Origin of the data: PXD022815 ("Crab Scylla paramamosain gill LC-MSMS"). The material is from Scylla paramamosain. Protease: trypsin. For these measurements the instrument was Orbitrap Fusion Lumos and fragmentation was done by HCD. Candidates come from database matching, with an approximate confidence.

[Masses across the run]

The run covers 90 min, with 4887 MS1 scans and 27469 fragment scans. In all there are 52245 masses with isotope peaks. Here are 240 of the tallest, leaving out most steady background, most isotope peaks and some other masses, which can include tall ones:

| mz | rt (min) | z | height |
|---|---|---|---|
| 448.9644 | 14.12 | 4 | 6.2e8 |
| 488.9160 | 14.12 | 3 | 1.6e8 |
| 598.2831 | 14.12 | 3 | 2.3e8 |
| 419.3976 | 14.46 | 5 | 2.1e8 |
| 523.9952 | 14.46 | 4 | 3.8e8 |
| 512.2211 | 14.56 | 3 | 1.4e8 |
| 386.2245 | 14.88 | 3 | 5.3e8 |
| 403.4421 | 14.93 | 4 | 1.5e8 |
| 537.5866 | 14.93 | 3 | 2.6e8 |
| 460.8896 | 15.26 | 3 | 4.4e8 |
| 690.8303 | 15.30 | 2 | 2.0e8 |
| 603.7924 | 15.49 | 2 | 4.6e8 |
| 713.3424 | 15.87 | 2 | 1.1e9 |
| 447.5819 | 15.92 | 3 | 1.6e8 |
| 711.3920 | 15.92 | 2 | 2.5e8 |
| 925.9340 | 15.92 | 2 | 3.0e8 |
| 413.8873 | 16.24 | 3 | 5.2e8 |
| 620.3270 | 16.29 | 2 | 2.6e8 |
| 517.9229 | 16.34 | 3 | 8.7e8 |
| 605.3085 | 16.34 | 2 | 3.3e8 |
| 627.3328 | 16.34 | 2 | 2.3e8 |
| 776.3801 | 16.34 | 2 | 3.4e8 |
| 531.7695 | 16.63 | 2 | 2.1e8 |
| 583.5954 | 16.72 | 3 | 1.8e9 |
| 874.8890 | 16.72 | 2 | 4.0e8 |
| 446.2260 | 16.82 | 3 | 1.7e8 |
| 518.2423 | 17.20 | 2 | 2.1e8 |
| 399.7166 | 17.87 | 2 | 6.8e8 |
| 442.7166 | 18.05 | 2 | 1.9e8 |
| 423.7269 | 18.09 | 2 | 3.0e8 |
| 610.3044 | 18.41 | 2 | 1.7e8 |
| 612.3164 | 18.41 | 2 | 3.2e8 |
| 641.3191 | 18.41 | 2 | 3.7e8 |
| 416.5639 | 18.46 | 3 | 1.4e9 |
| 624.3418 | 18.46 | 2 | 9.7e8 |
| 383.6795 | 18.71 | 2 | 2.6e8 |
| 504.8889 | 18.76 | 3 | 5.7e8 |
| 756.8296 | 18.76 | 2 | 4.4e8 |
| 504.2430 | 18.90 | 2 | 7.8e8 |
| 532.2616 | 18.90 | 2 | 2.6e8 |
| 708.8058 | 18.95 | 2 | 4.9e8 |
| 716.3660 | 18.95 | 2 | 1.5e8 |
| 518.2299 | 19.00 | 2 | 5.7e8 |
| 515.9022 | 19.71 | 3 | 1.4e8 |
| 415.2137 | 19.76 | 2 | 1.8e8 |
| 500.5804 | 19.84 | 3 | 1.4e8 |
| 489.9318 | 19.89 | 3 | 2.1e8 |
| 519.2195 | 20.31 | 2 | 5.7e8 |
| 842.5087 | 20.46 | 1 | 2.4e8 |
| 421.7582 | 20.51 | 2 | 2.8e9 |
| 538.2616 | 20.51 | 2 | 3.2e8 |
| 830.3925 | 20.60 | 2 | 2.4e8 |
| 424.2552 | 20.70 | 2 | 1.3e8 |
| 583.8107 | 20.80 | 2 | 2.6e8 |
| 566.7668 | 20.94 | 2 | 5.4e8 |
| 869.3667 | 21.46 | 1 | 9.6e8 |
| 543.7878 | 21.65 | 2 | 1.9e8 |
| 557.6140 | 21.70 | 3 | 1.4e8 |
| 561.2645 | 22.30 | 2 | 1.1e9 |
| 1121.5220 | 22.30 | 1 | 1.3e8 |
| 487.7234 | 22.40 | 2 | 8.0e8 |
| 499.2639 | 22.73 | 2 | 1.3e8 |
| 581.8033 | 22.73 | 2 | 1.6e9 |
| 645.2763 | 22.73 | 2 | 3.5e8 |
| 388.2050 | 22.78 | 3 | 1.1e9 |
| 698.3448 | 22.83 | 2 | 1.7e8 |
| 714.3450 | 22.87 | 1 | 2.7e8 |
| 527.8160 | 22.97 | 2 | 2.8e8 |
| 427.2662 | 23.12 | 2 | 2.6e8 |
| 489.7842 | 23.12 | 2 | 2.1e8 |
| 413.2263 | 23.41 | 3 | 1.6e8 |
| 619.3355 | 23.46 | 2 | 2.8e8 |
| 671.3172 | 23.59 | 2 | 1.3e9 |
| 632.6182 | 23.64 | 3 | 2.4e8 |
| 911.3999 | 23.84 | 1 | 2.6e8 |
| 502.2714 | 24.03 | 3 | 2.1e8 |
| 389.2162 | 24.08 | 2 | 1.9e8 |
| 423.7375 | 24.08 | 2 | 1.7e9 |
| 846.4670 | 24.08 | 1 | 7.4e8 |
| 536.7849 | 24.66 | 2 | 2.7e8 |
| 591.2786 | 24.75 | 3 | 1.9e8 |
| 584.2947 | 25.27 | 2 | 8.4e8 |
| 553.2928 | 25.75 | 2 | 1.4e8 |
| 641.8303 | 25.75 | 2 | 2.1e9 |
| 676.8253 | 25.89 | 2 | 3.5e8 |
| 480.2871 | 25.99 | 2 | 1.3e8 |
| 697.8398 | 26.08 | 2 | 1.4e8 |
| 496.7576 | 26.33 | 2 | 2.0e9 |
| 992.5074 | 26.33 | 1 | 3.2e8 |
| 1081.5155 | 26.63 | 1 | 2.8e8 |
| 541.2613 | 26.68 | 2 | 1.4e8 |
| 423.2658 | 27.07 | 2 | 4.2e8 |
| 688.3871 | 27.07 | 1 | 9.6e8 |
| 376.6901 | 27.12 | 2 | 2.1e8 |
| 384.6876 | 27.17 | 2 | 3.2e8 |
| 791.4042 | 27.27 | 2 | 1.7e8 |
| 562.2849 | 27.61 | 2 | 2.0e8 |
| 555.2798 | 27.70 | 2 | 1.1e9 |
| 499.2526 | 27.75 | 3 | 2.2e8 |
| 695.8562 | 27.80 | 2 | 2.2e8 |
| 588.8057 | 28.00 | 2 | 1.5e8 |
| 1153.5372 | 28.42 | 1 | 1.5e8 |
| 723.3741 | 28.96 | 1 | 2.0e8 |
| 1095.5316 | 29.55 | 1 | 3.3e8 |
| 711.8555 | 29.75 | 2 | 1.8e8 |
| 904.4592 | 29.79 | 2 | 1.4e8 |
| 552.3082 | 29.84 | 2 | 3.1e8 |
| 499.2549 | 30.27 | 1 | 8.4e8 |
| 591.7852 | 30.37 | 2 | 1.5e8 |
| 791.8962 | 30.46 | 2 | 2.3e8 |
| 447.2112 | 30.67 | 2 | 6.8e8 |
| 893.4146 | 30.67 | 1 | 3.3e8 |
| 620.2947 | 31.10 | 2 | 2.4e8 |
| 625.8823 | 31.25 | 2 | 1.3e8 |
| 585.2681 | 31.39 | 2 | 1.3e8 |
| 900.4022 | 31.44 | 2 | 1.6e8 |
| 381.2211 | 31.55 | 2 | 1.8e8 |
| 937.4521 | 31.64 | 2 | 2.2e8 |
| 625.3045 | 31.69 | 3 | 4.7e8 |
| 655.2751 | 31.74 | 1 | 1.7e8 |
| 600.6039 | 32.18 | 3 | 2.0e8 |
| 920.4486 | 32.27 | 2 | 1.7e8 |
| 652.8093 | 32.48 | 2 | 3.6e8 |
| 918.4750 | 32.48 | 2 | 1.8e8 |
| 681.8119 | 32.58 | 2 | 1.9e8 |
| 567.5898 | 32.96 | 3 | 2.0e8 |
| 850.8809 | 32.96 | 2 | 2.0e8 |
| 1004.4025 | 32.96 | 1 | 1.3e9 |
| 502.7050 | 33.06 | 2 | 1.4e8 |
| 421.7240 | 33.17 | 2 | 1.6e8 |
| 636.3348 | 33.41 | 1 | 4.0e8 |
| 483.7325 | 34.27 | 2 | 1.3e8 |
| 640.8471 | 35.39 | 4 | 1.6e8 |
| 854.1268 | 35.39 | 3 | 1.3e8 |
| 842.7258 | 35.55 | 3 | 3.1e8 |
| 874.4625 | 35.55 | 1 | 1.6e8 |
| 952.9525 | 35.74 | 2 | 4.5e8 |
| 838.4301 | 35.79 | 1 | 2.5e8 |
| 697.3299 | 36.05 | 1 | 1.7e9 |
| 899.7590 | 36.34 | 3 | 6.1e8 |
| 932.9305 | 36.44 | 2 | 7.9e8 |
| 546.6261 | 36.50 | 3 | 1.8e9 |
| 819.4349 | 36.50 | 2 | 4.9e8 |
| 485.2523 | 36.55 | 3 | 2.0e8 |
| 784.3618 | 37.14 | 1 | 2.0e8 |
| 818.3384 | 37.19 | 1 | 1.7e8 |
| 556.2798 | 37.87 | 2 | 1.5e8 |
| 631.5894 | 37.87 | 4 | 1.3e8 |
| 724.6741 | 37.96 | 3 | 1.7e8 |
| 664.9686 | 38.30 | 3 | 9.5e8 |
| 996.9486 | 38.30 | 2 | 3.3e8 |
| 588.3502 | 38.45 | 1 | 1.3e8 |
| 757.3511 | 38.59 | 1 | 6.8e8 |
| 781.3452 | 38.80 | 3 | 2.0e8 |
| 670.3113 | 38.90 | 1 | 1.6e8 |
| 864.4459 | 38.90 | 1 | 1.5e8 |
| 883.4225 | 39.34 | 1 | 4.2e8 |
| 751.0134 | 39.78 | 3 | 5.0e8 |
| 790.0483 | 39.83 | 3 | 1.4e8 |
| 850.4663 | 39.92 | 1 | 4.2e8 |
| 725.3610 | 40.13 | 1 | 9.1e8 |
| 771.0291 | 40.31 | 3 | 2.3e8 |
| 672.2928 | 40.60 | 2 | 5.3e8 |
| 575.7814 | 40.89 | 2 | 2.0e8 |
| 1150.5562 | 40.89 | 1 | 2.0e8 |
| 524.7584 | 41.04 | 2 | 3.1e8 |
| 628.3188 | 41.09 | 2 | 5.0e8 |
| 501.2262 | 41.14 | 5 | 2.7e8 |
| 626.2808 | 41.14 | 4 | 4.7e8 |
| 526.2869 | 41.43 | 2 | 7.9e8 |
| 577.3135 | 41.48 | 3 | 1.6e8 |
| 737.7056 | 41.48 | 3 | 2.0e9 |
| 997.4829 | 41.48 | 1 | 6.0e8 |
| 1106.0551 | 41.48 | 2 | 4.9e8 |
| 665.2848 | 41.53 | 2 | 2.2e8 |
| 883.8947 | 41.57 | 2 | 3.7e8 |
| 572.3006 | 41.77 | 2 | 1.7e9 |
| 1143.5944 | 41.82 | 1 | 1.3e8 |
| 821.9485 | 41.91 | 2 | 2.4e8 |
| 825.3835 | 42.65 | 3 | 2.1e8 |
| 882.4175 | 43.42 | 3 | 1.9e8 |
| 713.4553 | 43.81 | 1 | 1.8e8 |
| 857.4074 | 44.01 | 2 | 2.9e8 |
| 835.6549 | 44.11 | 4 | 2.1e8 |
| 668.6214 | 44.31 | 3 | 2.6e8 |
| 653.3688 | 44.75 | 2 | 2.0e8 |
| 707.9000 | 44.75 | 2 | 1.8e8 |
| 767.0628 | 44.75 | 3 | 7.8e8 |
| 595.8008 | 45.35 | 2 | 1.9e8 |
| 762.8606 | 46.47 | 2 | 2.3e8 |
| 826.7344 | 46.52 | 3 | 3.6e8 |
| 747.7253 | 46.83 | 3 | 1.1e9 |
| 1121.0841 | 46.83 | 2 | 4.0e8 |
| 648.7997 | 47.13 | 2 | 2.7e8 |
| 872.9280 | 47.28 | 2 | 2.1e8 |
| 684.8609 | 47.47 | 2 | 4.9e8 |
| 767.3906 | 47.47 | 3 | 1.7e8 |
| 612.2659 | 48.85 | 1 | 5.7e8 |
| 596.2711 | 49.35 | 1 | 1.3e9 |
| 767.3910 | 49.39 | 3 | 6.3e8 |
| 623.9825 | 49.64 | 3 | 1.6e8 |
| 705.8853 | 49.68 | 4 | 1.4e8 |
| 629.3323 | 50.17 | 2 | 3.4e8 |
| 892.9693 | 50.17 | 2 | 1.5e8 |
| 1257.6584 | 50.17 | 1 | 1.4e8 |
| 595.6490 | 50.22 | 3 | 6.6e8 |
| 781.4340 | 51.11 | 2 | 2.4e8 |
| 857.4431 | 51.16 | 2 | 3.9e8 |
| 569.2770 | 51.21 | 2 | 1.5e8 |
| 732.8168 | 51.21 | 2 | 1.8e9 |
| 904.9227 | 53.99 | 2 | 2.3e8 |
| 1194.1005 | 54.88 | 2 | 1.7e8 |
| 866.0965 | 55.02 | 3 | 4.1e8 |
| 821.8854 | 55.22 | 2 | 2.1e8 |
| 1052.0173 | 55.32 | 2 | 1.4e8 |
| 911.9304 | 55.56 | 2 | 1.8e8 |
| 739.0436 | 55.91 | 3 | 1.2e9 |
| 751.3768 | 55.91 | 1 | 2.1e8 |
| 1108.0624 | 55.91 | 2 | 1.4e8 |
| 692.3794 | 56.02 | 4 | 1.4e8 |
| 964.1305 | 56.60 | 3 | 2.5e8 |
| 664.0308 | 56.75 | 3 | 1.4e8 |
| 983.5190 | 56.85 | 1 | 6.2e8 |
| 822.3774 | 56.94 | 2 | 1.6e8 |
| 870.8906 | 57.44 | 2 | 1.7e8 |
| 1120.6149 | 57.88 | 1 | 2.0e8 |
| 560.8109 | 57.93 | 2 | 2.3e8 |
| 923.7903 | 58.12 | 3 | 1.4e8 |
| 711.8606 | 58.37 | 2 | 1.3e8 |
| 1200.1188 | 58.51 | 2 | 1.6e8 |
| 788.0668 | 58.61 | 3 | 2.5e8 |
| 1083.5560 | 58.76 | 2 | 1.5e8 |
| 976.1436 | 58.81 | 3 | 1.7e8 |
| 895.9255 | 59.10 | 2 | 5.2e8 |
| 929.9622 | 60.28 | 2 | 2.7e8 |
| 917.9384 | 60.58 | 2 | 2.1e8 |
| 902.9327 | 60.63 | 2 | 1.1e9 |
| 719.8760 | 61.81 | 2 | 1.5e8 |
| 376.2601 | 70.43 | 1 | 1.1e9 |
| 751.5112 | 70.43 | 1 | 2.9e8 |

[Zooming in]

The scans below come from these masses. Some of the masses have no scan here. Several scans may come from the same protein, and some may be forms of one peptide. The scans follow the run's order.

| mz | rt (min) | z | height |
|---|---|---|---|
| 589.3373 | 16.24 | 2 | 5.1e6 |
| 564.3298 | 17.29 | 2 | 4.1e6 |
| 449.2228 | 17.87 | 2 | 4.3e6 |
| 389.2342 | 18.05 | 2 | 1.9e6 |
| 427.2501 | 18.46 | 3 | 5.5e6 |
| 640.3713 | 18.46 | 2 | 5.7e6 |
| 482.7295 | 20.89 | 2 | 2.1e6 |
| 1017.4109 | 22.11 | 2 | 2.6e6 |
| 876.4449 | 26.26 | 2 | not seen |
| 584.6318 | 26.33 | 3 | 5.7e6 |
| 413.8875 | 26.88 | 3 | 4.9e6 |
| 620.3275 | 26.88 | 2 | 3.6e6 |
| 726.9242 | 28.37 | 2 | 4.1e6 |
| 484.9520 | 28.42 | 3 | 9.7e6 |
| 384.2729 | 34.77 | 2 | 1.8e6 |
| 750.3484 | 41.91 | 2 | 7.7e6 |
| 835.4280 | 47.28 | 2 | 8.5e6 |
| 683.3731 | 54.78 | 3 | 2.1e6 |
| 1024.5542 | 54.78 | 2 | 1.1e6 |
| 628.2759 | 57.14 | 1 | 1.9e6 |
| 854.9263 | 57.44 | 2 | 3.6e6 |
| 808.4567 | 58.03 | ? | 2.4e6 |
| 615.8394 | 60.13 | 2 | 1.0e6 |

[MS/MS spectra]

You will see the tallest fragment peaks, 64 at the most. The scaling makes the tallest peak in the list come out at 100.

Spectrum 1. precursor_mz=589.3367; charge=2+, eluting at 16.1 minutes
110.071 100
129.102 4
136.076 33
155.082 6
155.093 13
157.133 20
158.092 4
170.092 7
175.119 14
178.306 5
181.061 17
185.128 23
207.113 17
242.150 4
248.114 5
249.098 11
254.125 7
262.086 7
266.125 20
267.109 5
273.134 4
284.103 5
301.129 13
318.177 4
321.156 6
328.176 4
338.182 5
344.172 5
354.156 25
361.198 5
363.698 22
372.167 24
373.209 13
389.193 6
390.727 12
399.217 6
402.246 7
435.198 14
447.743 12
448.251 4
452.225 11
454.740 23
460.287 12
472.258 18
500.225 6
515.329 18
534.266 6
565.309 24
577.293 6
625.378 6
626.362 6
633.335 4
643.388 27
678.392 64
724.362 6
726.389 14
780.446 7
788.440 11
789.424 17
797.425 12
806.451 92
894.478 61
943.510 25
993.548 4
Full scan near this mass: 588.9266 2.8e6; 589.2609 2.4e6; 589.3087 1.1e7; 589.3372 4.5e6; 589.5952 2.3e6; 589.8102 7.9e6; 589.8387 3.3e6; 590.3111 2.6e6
Explained peaks:
* 110.071 = immonium H
* 157.133 = a2
* 158.092 = y1-NH3
* 175.119 = y1
* 185.128 = b2
* 363.698 = y6++
* 399.217 = y7++
* 435.198 = internal PAHE
* 447.743 = y8++
* 460.287 = y4
* 534.266 = internal PAHEV
* 633.335 = internal PAHEVV
* 726.389 = y6
* 797.425 = y7
* 894.478 = y8
* 993.548 = y9
Potential peptides: {"ALVPAHEVVSR": "almost certain"}
Protein: Transferrin-like domain-containing protein (O3P69_000894, A0AAW0UVA1)

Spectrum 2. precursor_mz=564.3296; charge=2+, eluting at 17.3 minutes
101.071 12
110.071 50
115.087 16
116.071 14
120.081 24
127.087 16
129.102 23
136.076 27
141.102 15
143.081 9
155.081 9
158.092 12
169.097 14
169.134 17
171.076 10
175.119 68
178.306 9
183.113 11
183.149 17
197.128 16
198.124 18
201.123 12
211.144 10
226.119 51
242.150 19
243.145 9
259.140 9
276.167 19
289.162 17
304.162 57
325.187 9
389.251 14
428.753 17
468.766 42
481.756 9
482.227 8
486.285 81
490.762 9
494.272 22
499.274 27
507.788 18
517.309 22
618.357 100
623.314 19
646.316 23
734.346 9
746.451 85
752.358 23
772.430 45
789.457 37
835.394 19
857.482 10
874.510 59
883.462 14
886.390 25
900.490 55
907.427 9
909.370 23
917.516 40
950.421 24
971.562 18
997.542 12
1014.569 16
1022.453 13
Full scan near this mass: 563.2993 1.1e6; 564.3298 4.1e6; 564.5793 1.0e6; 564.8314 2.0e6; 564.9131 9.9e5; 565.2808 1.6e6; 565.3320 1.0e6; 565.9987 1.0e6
Explained peaks:
* 101.071 = immonium Q
* 158.092 = y1-NH3
* 175.119 = y1
* 183.149 = a2
* 211.144 = b2
* 259.140 = y2-NH3
* 276.167 = y2
* 389.251 = y3
* 499.274 = y8-NH3++
* 507.788 = y8++
* 517.309 = y4
* 618.357 = y5
* 772.430 = y6-NH3
* 789.457 = y6
* 900.490 = y7-NH3
* 917.516 = y7
* 997.542 = y8-NH3
* 1014.569 = y8
Potential peptides: {"LPQK(carb)TQITR": "highly likely"}
Protein: Transferrin-like domain-containing protein (O3P69_000894, A0AAW0UVA1)

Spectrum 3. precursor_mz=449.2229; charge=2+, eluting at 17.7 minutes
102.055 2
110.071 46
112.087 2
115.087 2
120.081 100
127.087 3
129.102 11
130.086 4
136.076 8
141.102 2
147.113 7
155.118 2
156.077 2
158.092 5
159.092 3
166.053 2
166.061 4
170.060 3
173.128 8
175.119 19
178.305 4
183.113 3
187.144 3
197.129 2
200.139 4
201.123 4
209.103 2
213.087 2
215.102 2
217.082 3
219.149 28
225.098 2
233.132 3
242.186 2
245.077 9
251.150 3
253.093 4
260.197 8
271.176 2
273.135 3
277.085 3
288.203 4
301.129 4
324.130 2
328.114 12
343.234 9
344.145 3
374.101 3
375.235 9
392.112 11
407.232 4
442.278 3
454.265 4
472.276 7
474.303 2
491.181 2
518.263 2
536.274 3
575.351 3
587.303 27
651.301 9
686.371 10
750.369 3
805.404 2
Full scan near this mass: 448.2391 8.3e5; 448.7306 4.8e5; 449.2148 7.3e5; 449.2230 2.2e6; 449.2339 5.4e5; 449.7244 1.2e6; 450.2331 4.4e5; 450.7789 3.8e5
Explained peaks:
* 102.055 = immonium E
* 120.081 = immonium F
* 129.102 = y1-H2O
* 130.086 = y1-NH3
* 147.113 = y1
* 219.149 = a2
* 242.186 = y2-H2O
* 260.197 = y2
* 343.234 = y3-CH4SO
* 344.145 = internal VDE
* 374.101 = internal DEM(ox)-H2O
* 392.112 = internal DEM(ox)
* 407.232 = y3
* 472.276 = y4-CH4SO
* 491.181 = internal VDEM(ox)
* 518.263 = y4-H2O
* 536.274 = y4
* 587.303 = y5-CH4SO
* 651.301 = y5
* 686.371 = y6-CH4SO
* 750.369 = y6
Potential peptides: {"FVDEM(ox)LK": "almost certain"}
Protein: Transferrin-like domain-containing protein (O3P69_000894, A0AAW0UVA1)

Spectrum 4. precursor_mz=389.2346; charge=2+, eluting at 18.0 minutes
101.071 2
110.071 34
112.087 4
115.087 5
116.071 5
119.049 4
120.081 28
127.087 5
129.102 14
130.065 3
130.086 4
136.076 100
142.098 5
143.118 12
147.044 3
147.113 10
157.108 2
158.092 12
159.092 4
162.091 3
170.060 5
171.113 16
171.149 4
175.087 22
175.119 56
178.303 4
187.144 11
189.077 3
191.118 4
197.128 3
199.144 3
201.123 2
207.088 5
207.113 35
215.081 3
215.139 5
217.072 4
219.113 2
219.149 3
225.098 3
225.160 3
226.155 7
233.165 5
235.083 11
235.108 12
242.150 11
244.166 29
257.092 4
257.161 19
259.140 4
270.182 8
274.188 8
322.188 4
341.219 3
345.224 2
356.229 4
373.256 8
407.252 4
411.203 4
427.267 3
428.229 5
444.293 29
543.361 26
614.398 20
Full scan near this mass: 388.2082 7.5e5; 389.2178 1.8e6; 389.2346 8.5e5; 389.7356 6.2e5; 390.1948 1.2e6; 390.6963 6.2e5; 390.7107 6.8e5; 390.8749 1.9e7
Explained peaks:
* 112.087 = immonium R-NH3
* 136.076 = immonium Y
* 143.118 = internal AV-CO
* 157.108 = y1-H2O
* 158.092 = y1-NH3
* 171.113 = internal AV
* 171.149 = internal VV-CO
* 175.119 = y1
* 199.144 = internal VV
* 207.113 = a2
* 235.108 = b2
* 242.150 = internal AVA
* 257.161 = y2-NH3
* 270.182 = internal VAV
* 274.188 = y2
* 341.219 = internal AVAV
* 356.229 = y3-NH3
* 373.256 = y3
* 427.267 = y4-NH3
* 444.293 = y4
* 543.361 = y5
* 614.398 = y6
Potential peptides: {"YAVAVVR": "almost certain"}
Protein: Transferrin-like domain-containing protein (O3P69_000894, A0AAW0UVA1)

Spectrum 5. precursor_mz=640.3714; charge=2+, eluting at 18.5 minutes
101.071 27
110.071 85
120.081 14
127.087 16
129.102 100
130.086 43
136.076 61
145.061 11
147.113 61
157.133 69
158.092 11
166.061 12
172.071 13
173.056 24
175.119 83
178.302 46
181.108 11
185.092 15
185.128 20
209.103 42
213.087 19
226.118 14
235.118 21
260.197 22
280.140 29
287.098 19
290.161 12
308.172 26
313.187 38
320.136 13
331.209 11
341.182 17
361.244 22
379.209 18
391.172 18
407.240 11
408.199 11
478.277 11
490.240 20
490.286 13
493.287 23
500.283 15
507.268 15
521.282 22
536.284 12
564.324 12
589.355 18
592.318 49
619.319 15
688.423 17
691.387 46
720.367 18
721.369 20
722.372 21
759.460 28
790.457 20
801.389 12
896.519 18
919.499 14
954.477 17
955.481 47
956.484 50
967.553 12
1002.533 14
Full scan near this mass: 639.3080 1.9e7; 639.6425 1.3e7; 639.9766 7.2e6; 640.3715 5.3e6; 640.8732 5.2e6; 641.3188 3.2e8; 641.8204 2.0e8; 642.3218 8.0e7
Explained peaks:
* 101.071 = immonium Q
* 110.071 = immonium H
* 129.102 = y1-H2O
* 130.086 = y1-NH3
* 147.113 = y1
* 157.133 = a2
* 185.128 = b2
* 260.197 = y2
* 280.140 = internal AHA
* 308.172 = internal HAV
* 313.187 = b3
* 361.244 = y3
* 379.209 = internal AHAV
* 407.240 = internal HAVV
* 408.199 = internal QAHA
* 490.286 = y4
* 493.287 = a5
* 521.282 = b5
* 564.324 = a6
* 589.355 = y5
* 592.318 = b6
* 688.423 = y6
* 691.387 = b7
* 759.460 = y7
* 790.457 = b8
* 896.519 = y8
* 919.499 = b9
* 967.553 = y9
* 1002.533 = b10-H2O
Potential peptides: {"AIQAHAVVETLK": "almost certain"}
Protein: Transferrin-like domain-containing protein (O3P69_000894, A0AAW0UVA1)

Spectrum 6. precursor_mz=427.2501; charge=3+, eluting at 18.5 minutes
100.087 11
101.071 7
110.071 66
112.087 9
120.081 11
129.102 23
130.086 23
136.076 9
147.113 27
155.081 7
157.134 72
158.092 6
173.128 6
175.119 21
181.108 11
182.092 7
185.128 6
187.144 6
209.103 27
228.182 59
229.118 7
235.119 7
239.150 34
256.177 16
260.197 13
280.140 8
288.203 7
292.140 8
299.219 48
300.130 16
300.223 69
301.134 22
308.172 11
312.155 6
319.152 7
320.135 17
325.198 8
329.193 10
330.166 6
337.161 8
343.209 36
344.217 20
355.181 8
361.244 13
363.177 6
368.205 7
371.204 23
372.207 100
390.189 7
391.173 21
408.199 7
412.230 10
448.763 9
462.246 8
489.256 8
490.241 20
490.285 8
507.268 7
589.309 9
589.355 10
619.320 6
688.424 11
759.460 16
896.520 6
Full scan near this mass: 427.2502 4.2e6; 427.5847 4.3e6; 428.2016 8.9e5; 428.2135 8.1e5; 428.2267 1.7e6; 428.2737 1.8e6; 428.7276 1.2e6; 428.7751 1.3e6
Same neutral mass as scan 5, in a different charge state and at about the same time. The peaks in common include scan 5's y1, y2, y3, y4, y5, y6, y7 and y8.
Explained peaks:
* 101.071 = immonium Q
* 110.071 = immonium H
* 129.102 = y1-H2O
* 130.086 = y1-NH3
* 147.113 = y1
* 157.134 = a2
* 185.128 = b2
* 260.197 = y2
* 280.140 = internal AHA
* 308.172 = internal HAV
* 312.155 = internal VET-H2O
* 330.166 = internal VET
* 337.161 = internal QAH
* 344.217 = y3-NH3
* 361.244 = y3
* 408.199 = internal QAHA
* 448.763 = y8++
* 490.285 = y4
* 589.355 = y5
* 688.424 = y6
* 759.460 = y7
* 896.520 = y8
Potential peptides: {"AIQAHAVVETLK": "almost certain"}
Protein: Transferrin-like domain-containing protein (O3P69_000894, A0AAW0UVA1)

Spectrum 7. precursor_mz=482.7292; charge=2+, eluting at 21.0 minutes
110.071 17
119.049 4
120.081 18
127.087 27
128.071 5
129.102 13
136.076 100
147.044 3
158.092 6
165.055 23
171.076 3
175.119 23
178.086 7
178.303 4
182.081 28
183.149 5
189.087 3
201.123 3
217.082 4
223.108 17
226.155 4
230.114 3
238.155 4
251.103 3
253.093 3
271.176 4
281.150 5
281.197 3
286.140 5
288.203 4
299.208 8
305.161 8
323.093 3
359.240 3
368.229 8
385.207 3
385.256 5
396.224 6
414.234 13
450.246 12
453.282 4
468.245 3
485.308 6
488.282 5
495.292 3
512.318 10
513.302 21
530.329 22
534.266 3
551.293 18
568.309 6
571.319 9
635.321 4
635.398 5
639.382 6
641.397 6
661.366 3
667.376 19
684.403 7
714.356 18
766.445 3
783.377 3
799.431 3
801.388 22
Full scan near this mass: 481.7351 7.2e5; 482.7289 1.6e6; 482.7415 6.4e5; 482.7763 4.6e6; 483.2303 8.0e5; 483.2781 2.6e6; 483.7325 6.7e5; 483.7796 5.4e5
Explained peaks:
* 120.081 = immonium F
* 136.076 = immonium Y
* 158.092 = y1-NH3
* 175.119 = y1
* 223.108 = a2
* 230.114 = internal TGA
* 251.103 = b2
* 305.161 = y2-NH3
* 450.246 = y4
* 534.266 = y5-NH3
* 551.293 = y5
* 714.356 = y6
* 783.377 = y7-H2O
* 801.388 = y7
Potential peptides: {"YSYTGAFR": "almost certain"}
Protein: Transferrin-like domain-containing protein (O3P69_000894, A0AAW0UVA1)

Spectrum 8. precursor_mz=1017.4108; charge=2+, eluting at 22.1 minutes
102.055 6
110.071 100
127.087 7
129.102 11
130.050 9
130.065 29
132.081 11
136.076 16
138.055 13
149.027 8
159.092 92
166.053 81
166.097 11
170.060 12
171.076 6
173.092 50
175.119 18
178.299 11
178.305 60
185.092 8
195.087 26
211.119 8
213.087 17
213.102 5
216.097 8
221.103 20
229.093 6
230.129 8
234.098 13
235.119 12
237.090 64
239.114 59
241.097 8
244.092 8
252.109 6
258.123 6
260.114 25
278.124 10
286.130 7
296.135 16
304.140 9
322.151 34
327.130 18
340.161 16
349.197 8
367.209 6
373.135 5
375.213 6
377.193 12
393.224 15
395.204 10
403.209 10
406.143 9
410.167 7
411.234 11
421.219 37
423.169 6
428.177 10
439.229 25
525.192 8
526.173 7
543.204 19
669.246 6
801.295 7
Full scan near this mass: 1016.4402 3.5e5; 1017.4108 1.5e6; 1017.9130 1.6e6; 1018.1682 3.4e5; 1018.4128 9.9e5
Explained peaks:
* 102.055 = immonium E
* 110.071 = immonium H
* 159.092 = immonium W
* 166.053 = y1
* 173.092 = y2-CH4SO
* 185.092 = internal PD-CO
* 211.119 = a2
* 213.087 = internal PD
* 216.097 = internal NT
* 221.103 = b2-H2O
* 229.093 = internal NN
* 230.129 = internal WA-CO
* 237.090 = y2
* 239.114 = b2
* 244.092 = internal NE
* 258.123 = internal WA
* 322.151 = b3-H2O
* 327.130 = internal PDN
* 340.161 = b3
* 373.135 = internal NEE
* 411.234 = a4
* 421.219 = b4-H2O
* 423.169 = y3
* 428.177 = internal PDNT
* 439.229 = b4
* 543.204 = internal PDNTD
Potential peptides: {"HTTVPDNTDGSNNEEWAM(ox)": "more likely than not"}
Protein: Transferrin-like domain-containing protein (O3P69_000894, A0AAW0UVA1), if the peptide is right

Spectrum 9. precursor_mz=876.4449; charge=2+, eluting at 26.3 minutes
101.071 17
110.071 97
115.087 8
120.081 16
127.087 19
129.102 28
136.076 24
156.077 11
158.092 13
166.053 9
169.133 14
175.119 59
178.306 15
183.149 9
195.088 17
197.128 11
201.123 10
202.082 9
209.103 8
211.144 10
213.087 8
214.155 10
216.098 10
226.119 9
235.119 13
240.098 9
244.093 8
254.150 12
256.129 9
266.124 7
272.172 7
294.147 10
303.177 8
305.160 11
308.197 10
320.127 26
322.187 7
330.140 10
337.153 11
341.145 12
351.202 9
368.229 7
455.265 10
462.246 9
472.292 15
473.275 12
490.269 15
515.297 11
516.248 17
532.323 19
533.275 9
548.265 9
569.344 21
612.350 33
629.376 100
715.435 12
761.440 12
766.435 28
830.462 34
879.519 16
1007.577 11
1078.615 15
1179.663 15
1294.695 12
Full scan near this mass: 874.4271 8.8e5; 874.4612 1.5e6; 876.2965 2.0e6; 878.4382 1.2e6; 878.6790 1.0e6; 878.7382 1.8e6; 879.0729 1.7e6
Explained peaks:
* 101.071 = immonium Q
* 110.071 = immonium H
* 120.081 = immonium F
* 158.092 = y1-NH3
* 175.119 = y1
* 183.149 = internal PI-CO
* 202.082 = b2
* 211.144 = internal PI
* 216.098 = internal SQ
* 235.119 = internal HP
* 244.093 = internal QD
* 305.160 = y2-NH3
* 308.197 = internal PPI
* 322.187 = y2
* 330.140 = b3
* 455.265 = internal PPIF
* 515.297 = y4-NH3
* 532.323 = y4
* 612.350 = y5-NH3
* 629.376 = y5
* 766.435 = y6
* 879.519 = y7
* 1007.577 = y8
* 1078.615 = y9
* 1179.663 = y10
* 1294.695 = y11
Potential peptides: {"NSQQDTAQIHPPIFR": "almost certain"}
Protein: Uncharacterized protein (O3P69_015761, A0AAW0T7B0)

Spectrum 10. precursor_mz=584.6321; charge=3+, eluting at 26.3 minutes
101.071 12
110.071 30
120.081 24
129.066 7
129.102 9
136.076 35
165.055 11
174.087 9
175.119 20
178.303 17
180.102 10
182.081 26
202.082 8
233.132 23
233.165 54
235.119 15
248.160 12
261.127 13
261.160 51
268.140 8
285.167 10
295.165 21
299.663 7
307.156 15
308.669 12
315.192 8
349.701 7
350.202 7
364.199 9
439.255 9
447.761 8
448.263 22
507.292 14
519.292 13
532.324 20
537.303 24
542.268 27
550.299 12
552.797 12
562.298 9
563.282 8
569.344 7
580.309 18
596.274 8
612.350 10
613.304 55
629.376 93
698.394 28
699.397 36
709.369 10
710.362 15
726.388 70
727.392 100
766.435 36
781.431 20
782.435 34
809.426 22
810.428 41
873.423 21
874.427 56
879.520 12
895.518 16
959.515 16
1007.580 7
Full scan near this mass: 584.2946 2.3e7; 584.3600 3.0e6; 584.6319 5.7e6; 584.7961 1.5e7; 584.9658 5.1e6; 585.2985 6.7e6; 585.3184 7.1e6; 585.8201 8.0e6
Same neutral mass as scan 9, in a different charge state and at about the same time. Shared peaks include that scan's b2, y1, y4, y5, y6, y7 and y8.
Explained peaks:
* 101.071 = immonium Q
* 110.071 = immonium H
* 120.081 = immonium F
* 174.087 = a2
* 175.119 = y1
* 202.082 = b2
* 315.192 = y5++
* 532.324 = y4
* 612.350 = y5-NH3
* 629.376 = y5
* 766.435 = y6
* 879.520 = y7
* 1007.580 = y8
Potential peptides: {"NSQQDTAQIHPPIFR": "almost certain"}
Protein: Uncharacterized protein (O3P69_015761, A0AAW0T7B0)

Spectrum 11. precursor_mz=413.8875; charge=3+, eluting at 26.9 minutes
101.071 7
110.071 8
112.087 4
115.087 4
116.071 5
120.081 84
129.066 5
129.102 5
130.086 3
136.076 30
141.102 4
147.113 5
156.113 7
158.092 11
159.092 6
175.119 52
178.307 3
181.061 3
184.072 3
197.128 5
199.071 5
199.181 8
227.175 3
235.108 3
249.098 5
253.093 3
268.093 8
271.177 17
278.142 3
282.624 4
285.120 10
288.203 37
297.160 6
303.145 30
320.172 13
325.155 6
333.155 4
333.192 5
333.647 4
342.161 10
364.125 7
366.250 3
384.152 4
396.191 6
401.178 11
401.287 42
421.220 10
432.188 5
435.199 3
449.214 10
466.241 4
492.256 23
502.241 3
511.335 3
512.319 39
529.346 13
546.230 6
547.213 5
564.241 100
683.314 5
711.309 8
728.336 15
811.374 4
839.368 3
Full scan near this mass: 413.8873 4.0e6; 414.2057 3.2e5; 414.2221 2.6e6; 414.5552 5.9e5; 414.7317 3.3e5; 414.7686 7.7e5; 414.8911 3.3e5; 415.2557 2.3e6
Explained peaks:
* 101.071 = immonium Q
* 112.087 = immonium R-NH3
* 120.081 = immonium F
* 136.076 = immonium Y
* 158.092 = y1-NH3
* 175.119 = y1
* 199.181 = internal LL-CO
* 227.175 = internal LL
* 271.177 = y2-NH3
* 282.624 = b4++
* 288.203 = y2
* 303.145 = b2-NH3
* 320.172 = b2
* 401.178 = internal RED
* 401.287 = y3
* 421.220 = a3
* 432.188 = b3-NH3
* 449.214 = b3
* 511.335 = y4-H2O
* 512.319 = y4-NH3
* 529.346 = y4
* 546.230 = b4-H2O
* 547.213 = b4-NH3
* 564.241 = b4
* 683.314 = a5
* 711.309 = b5
* 811.374 = a6
* 839.368 = b6
Potential peptides: {"YREDFQLLR": "almost certain"}
Protein: Uncharacterized protein (O3P69_015761, A0AAW0T7B0)

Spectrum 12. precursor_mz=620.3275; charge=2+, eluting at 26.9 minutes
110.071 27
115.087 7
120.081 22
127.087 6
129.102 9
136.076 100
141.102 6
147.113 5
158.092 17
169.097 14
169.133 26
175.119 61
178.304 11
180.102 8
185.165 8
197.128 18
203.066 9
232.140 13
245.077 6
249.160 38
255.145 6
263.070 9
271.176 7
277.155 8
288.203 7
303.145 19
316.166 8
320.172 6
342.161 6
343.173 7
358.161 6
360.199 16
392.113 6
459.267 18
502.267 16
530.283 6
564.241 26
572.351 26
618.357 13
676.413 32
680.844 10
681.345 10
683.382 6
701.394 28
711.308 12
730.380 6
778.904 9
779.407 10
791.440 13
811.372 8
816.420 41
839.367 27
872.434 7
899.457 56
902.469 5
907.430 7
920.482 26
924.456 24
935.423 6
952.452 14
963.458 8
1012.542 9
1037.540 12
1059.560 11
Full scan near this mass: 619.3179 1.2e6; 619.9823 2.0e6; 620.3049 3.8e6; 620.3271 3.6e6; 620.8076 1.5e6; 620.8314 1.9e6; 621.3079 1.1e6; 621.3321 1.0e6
Same neutral mass as scan 11, at another charge and at about the same time. Shared peaks include scan 11's b2, b4, b5, b6, y1 and y2.
Explained peaks:
* 120.081 = immonium F
* 136.076 = immonium Y
* 158.092 = y1-NH3
* 175.119 = y1
* 245.077 = internal ED
* 271.176 = y2-NH3
* 288.203 = y2
* 303.145 = b2-NH3
* 320.172 = b2
* 530.283 = y8-NH3++
* 564.241 = b4
* 676.413 = y5
* 711.308 = b5
* 791.440 = y6
* 811.372 = a6
* 839.367 = b6
* 902.469 = y7-H2O
* 920.482 = y7
* 924.456 = a7
* 935.423 = b7-NH3
* 952.452 = b7
* 1059.560 = y8-NH3
Potential peptides: {"YREDFQLLR": "almost certain"}
Protein: Uncharacterized protein (O3P69_015761, A0AAW0T7B0)
Likely interfering peptide: YLM(ox)DELVQGR, 2+, precursor 620.31. Ions: y2 232.140, b2 277.155, y3 360.199, y4 459.267, y5 572.351, y6 701.394, y7 816.420, y8 963.458

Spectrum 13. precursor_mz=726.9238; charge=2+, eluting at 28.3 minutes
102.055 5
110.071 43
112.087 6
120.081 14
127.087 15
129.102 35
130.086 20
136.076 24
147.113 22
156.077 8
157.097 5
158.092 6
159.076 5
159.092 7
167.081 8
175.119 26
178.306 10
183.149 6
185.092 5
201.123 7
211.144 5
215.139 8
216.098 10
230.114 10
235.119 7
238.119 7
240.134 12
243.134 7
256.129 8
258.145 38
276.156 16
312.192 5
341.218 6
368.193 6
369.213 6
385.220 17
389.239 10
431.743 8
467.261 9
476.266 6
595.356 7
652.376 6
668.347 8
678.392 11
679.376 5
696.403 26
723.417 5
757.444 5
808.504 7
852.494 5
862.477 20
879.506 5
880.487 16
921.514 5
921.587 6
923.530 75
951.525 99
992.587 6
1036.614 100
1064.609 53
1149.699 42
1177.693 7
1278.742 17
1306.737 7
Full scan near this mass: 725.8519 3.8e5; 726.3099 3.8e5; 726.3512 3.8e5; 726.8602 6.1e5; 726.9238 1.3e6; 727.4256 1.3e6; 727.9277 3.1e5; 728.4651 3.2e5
Explained peaks:
* 102.055 = immonium E
* 112.087 = immonium R-NH3
* 129.102 = y1-H2O
* 130.086 = y1-NH3
* 147.113 = y1
* 157.097 = internal PS-CO
* 159.076 = internal SA
* 167.081 = internal PS-H2O
* 183.149 = internal PL-CO
* 185.092 = internal PS
* 201.123 = a2
* 211.144 = internal PL
* 215.139 = internal LT
* 238.119 = internal PSA-H2O
* 243.134 = internal IE
* 256.129 = internal PSA
* 258.145 = y2-H2O
* 276.156 = y2
* 312.192 = internal PLT
* 368.193 = b3-NH3
* 369.213 = internal PSAI
* 385.220 = b3
* 389.239 = y3
* 431.743 = b8-H2O++
* 467.261 = b9-H2O++
* 476.266 = b9++
* 595.356 = b5
* 678.392 = b6-H2O
* 679.376 = b6-NH3
* 696.403 = b6
* 757.444 = y7
* 852.494 = a8
* 862.477 = b8-H2O
* 880.487 = b8
* 923.530 = a9
* 951.525 = b9
* 1036.614 = a10
* 1064.609 = b10
* 1149.699 = a11
* 1177.693 = b11
* 1278.742 = a12
* 1306.737 = b12
Potential peptides: {"LDRPLTPSAIIEK": "almost certain"}
Protein: Transferrin-like domain-containing protein (O3P69_000894, A0AAW0UVA1)

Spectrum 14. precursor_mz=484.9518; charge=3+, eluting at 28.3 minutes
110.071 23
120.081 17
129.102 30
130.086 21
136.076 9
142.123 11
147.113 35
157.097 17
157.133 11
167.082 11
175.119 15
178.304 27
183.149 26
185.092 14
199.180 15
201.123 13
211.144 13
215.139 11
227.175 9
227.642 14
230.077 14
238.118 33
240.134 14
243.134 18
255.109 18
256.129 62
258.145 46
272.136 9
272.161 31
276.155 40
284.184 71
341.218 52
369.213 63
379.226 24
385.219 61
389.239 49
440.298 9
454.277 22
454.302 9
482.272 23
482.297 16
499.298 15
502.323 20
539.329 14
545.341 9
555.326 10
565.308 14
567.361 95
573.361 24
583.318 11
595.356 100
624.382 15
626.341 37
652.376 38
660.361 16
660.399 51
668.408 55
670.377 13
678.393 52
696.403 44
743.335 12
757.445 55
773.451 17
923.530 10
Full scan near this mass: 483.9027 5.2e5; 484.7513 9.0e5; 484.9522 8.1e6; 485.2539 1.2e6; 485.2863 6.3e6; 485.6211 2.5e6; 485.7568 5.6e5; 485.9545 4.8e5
Same neutral mass as scan 13, in a different charge state and at about the same time. Shared peaks include that scan's b3, b5, b6, y1, y2, y3 and y7.
Explained peaks:
* 129.102 = y1-H2O
* 130.086 = y1-NH3
* 147.113 = y1
* 201.123 = a2
* 238.118 = internal PSA-H2O
* 256.129 = internal PSA
* 258.145 = y2-H2O
* 272.161 = internal SAI
* 276.155 = y2
* 369.213 = internal PSAI
* 379.226 = y7++
* 385.219 = b3
* 389.239 = y3
* 454.277 = a4
* 482.272 = b4
* 482.297 = internal PSAII
* 502.323 = y4
* 567.361 = a5
* 573.361 = y5
* 595.356 = b5
* 660.399 = y6
* 668.408 = a6
* 670.377 = y12++
* 678.393 = b6-H2O
* 696.403 = b6
* 757.445 = y7
Potential peptides: {"LDRPLTPSAIIEK": "almost certain"}
Protein: Transferrin-like domain-containing protein (O3P69_000894, A0AAW0UVA1)

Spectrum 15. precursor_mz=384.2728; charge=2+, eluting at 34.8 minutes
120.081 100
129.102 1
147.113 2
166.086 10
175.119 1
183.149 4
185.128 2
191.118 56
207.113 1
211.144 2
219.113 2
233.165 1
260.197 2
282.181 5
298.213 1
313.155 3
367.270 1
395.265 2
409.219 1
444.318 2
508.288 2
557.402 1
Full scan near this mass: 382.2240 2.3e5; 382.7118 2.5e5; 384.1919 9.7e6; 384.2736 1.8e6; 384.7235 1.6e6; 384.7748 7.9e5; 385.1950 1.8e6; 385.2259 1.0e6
Explained peaks:
* 129.102 = y1-H2O
* 147.113 = y1
* 183.149 = a2
* 211.144 = b2
* 260.197 = y2
* 367.270 = a4
* 395.265 = b4
* 444.318 = y4
* 557.402 = y5
Potential peptides: {"IPIALLK": "highly likely"}
Protein: Transferrin-like domain-containing protein (O3P69_000894, A0AAW0UVA1)

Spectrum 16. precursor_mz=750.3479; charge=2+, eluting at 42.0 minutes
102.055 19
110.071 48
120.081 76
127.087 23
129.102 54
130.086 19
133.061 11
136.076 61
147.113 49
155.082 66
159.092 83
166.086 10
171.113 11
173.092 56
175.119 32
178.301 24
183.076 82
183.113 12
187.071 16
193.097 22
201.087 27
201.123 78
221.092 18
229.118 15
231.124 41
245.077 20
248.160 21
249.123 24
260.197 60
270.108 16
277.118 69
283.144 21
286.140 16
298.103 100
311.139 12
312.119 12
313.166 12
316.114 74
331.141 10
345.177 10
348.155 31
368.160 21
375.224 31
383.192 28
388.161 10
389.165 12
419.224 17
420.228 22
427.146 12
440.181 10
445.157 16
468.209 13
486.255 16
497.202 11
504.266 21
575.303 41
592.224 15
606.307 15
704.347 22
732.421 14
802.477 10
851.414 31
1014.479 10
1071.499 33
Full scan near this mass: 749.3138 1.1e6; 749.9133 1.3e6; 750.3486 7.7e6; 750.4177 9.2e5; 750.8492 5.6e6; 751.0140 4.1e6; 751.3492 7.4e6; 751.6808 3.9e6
Explained peaks:
* 102.055 = a1
* 120.081 = immonium F
* 129.102 = y1-H2O
* 130.086 = y1-NH3
* 136.076 = immonium Y
* 147.113 = y1
* 171.113 = internal IG
* 173.092 = a2
* 183.076 = b2-H2O
* 187.071 = internal AD
* 193.097 = internal GY-CO
* 201.087 = b2
* 201.123 = internal DI-CO
* 221.092 = internal GY
* 229.118 = internal DI
* 245.077 = internal ED
* 249.123 = internal FE-CO
* 260.197 = y2
* 277.118 = internal FE
* 283.144 = internal YF-CO
* 286.140 = internal DIG
* 298.103 = b3-H2O
* 311.139 = internal YF
* 316.114 = b3
* 348.155 = internal FEA
* 368.160 = internal GYF
* 375.224 = y3
* 440.181 = internal YFE
* 445.157 = internal EAED
* 468.209 = b5-H2O
* 486.255 = y4-H2O
* 497.202 = internal GYFE
* 504.266 = y4
* 575.303 = y5
* 704.347 = y6
* 851.414 = y7
* 1014.479 = y8
* 1071.499 = y9
Potential peptides: {"EADIGYFEAEDLK": "almost certain"}
Protein: Transferrin-like domain-containing protein (O3P69_000894, A0AAW0UVA1)

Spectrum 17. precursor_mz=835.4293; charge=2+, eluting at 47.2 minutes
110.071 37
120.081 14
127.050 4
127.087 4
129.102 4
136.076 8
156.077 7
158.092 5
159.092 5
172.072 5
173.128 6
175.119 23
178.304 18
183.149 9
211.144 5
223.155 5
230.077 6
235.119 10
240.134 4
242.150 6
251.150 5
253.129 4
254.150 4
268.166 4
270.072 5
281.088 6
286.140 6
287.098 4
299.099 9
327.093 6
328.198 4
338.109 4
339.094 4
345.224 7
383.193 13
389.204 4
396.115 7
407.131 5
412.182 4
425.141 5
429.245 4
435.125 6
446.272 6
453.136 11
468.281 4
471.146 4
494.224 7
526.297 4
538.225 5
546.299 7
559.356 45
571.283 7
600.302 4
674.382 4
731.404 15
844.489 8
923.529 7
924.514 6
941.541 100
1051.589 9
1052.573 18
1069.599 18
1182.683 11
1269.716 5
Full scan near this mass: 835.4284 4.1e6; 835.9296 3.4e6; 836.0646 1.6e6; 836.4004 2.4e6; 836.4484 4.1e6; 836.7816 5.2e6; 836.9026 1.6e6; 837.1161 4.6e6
Explained peaks:
* 158.092 = y1-NH3
* 172.072 = b2
* 175.119 = y1
* 183.149 = internal PL-CO
* 211.144 = internal PL
* 230.077 = internal ND
* 242.150 = internal IQ
* 268.166 = internal PLG
* 270.072 = b3-NH3
* 286.140 = internal LGD
* 287.098 = b3
* 327.093 = b4-NH3
* 328.198 = y3-NH3
* 345.224 = y3
* 383.193 = internal PLGD
* 429.245 = y4-NH3
* 446.272 = y4
* 471.146 = b6-NH3
* 526.297 = y10-H2O++
* 559.356 = y5
* 674.382 = y6
* 731.404 = y7
* 844.489 = y8
* 923.529 = y9-H2O
* 924.514 = y9-NH3
* 941.541 = y9
* 1051.589 = y10-H2O
* 1052.573 = y10-NH3
* 1069.599 = y10
* 1182.683 = y11
* 1269.716 = y12
Potential peptides: {"GNDGGSIQPLGDLTGLR": "almost certain"}
Protein: Transferrin-like domain-containing protein (O3P69_000894, A0AAW0UVA1)

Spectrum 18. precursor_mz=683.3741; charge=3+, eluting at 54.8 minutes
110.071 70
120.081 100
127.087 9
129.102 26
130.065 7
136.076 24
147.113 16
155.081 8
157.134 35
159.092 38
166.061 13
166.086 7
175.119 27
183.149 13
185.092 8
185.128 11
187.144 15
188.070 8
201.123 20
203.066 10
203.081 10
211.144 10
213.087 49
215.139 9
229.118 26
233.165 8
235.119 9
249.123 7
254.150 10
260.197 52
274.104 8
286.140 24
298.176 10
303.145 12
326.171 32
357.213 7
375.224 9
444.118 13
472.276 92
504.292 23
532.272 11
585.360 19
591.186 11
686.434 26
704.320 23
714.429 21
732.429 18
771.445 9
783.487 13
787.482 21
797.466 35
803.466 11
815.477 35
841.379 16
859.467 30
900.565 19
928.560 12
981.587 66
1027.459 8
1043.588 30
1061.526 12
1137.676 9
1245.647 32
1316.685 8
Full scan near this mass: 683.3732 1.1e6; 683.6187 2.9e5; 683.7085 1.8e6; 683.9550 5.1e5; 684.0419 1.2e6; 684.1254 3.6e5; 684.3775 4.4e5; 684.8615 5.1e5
Explained peaks:
* 120.081 = immonium F
* 129.102 = y1-H2O
* 136.076 = immonium Y
* 147.113 = y1
* 157.134 = a2
* 183.149 = internal PI-CO
* 185.092 = internal PD-CO
* 185.128 = b2
* 187.144 = internal IT-CO
* 203.066 = internal DS
* 211.144 = internal PI
* 213.087 = internal PD
* 215.139 = internal IT
* 260.197 = y2
* 274.104 = internal SDA
* 326.171 = internal LPD
* 357.213 = y3-H2O
* 375.224 = y3
* 472.276 = y4
* 504.292 = b4
* 585.360 = y5
* 714.429 = b6
* 732.429 = y6
* 787.482 = a7
* 797.466 = b7-H2O
* 803.466 = y7
* 815.477 = b7
* 900.565 = a8
* 928.560 = b8
* 1043.588 = b9
* 1245.647 = b11
* 1316.685 = b12
Potential peptides: {"ALYRPITLDSDAFLPDIK": "almost certain"}
Protein: Transferrin-like domain-containing protein (O3P69_000894, A0AAW0UVA1)
Likely interfering peptide: VEGVPTPIVLWR, 2+, precursor 683.40. Ions: y1 175.119, b2 229.118, b3 286.140, y5 686.434, y6 783.487, y8 981.587, y10 1137.676

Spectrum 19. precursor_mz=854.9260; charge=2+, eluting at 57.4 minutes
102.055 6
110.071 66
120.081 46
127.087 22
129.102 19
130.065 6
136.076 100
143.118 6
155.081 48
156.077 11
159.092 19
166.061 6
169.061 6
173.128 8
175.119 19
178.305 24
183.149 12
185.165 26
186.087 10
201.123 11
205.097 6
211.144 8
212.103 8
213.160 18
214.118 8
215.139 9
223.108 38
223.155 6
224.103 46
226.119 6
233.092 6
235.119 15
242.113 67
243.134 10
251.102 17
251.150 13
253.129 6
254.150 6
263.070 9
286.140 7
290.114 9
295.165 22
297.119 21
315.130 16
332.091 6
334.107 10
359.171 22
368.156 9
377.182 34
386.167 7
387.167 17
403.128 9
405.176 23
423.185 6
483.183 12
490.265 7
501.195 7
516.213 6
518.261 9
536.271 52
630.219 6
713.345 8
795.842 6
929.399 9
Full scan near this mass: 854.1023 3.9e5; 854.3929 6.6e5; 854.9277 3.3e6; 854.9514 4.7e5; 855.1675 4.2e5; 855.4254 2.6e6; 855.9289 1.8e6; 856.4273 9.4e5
Explained peaks:
* 102.055 = immonium E
* 136.076 = immonium Y
* 185.165 = a2
* 213.160 = b2
* 224.103 = internal PGS-H2O
* 242.113 = internal PGS
* 295.165 = y2
* 297.119 = internal EGQ-H2O
* 315.130 = internal EGQ
* 334.107 = internal ADM(ox)
* 386.167 = internal EGQA
* 405.176 = internal PGSY
* 518.261 = y5-H2O
* 536.271 = y5
* 713.345 = b7
* 929.399 = b9-H2O
Potential peptides: {"VIEGQADM(ox)SILPGSYL": "more likely than not"}
Protein: Transferrin-like domain-containing protein (O3P69_000894, A0AAW0UVA1), if the peptide is right

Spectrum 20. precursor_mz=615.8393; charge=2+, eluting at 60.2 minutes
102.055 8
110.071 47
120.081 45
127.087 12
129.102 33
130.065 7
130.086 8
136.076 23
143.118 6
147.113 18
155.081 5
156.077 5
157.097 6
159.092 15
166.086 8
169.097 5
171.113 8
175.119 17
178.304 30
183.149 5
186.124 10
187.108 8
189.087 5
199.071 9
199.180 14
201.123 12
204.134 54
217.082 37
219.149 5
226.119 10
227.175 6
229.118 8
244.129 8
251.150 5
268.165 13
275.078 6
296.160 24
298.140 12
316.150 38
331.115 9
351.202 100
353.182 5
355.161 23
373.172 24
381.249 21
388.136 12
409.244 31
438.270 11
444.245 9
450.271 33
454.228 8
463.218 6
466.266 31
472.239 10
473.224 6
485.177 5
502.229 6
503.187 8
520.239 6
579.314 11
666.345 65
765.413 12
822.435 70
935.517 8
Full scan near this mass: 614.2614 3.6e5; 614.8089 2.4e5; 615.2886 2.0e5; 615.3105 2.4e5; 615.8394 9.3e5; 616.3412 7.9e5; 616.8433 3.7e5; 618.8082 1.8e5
Explained peaks:
* 102.055 = immonium E
* 120.081 = immonium F
* 129.102 = y1-H2O
* 130.086 = y1-NH3
* 143.118 = internal LG-CO
* 147.113 = y1
* 155.081 = a2
* 157.097 = internal GV
* 171.113 = internal LG
* 186.124 = y2-H2O
* 187.108 = y2-NH3
* 189.087 = internal SE-CO
* 199.071 = internal SE-H2O
* 199.180 = internal LL-CO
* 201.123 = internal EV-CO
* 204.134 = y2
* 217.082 = internal SE
* 226.119 = internal GVS-H2O
* 227.175 = internal LL
* 229.118 = internal EV
* 244.129 = internal GVS
* 268.165 = a3
* 296.160 = b3
* 298.140 = internal VSE-H2O
* 316.150 = internal VSE
* 351.202 = y3
* 373.172 = internal GVSE
* 381.249 = a4
* 409.244 = b4
* 438.270 = a5
* 450.271 = y4
* 463.218 = internal SEVF
* 466.266 = b5
* 579.314 = y5
* 666.345 = y6
* 765.413 = y7
* 822.435 = y8
* 935.517 = y9
Potential peptides: {"(pyro)-QALLGVSEVFGK": "almost certain"}
Protein: Transferrin-like domain-containing protein (O3P69_000894, A0AAW0UVA1)

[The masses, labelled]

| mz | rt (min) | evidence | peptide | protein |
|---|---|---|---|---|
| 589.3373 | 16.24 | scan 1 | ALVPAHEVVSR | Transferrin-like domain-containing protein (A0AAW0UVA1) |
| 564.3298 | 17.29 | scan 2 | LPQK(carb)TQITR | Transferrin-like domain-containing protein (A0AAW0UVA1) |
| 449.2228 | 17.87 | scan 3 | FVDEM(ox)LK | Transferrin-like domain-containing protein (A0AAW0UVA1) |
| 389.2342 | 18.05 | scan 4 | YAVAVVR | Transferrin-like domain-containing protein (A0AAW0UVA1) |
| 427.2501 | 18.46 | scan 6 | AIQAHAVVETLK | Transferrin-like domain-containing protein (A0AAW0UVA1) |
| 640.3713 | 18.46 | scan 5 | AIQAHAVVETLK | Transferrin-like domain-containing protein (A0AAW0UVA1) |
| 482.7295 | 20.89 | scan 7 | YSYTGAFR | Transferrin-like domain-containing protein (A0AAW0UVA1) |
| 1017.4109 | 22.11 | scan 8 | HTTVPDNTDGSNNEEWAM(ox) (uncertain) | Transferrin-like domain-containing protein (A0AAW0UVA1), if the peptide is right |
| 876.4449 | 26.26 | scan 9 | NSQQDTAQIHPPIFR | Uncharacterized protein (A0AAW0T7B0) |
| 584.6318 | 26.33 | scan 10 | NSQQDTAQIHPPIFR | Uncharacterized protein (A0AAW0T7B0) |
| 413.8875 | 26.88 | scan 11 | YREDFQLLR | Uncharacterized protein (A0AAW0T7B0) |
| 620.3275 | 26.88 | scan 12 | YREDFQLLR | Uncharacterized protein (A0AAW0T7B0) |
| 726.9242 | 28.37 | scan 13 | LDRPLTPSAIIEK | Transferrin-like domain-containing protein (A0AAW0UVA1) |
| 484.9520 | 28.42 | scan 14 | LDRPLTPSAIIEK | Transferrin-like domain-containing protein (A0AAW0UVA1) |
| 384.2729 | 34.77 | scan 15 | IPIALLK | Transferrin-like domain-containing protein (A0AAW0UVA1) |
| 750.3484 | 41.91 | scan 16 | EADIGYFEAEDLK | Transferrin-like domain-containing protein (A0AAW0UVA1) |
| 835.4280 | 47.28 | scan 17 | GNDGGSIQPLGDLTGLR | Transferrin-like domain-containing protein (A0AAW0UVA1) |
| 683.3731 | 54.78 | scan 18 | ALYRPITLDSDAFLPDIK | Transferrin-like domain-containing protein (A0AAW0UVA1) |
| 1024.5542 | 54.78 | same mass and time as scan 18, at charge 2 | ALYRPITLDSDAFLPDIK | Transferrin-like domain-containing protein (A0AAW0UVA1) |
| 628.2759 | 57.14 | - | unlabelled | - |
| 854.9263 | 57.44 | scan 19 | VIEGQADM(ox)SILPGSYL (uncertain) | Transferrin-like domain-containing protein (A0AAW0UVA1), if the peptide is right |
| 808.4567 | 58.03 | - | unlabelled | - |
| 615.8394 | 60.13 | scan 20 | (pyro)-QALLGVSEVFGK | Transferrin-like domain-containing protein (A0AAW0UVA1) |

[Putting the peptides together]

- Scans 1, 2, 3, 4, 5, 6, 7, 13, 14, 15, 16, 17, 18 and 20: 12 peptides of Transferrin-like domain-containing protein (O3P69_000894, A0AAW0UVA1). These scans cover residues 118-130, 184-201, 295-311, 344-377, 479-485, 585-592, 654-664, 676-687, 860-866 and 1354-1360 of its 1377 residues. Scans 8 and 19 may belong here too.
- Scans 9, 10, 11 and 12: 2 peptides of Uncharacterized protein (O3P69_015761, A0AAW0T7B0). These scans cover residues 107-115 and 127-141 of its 389 residues.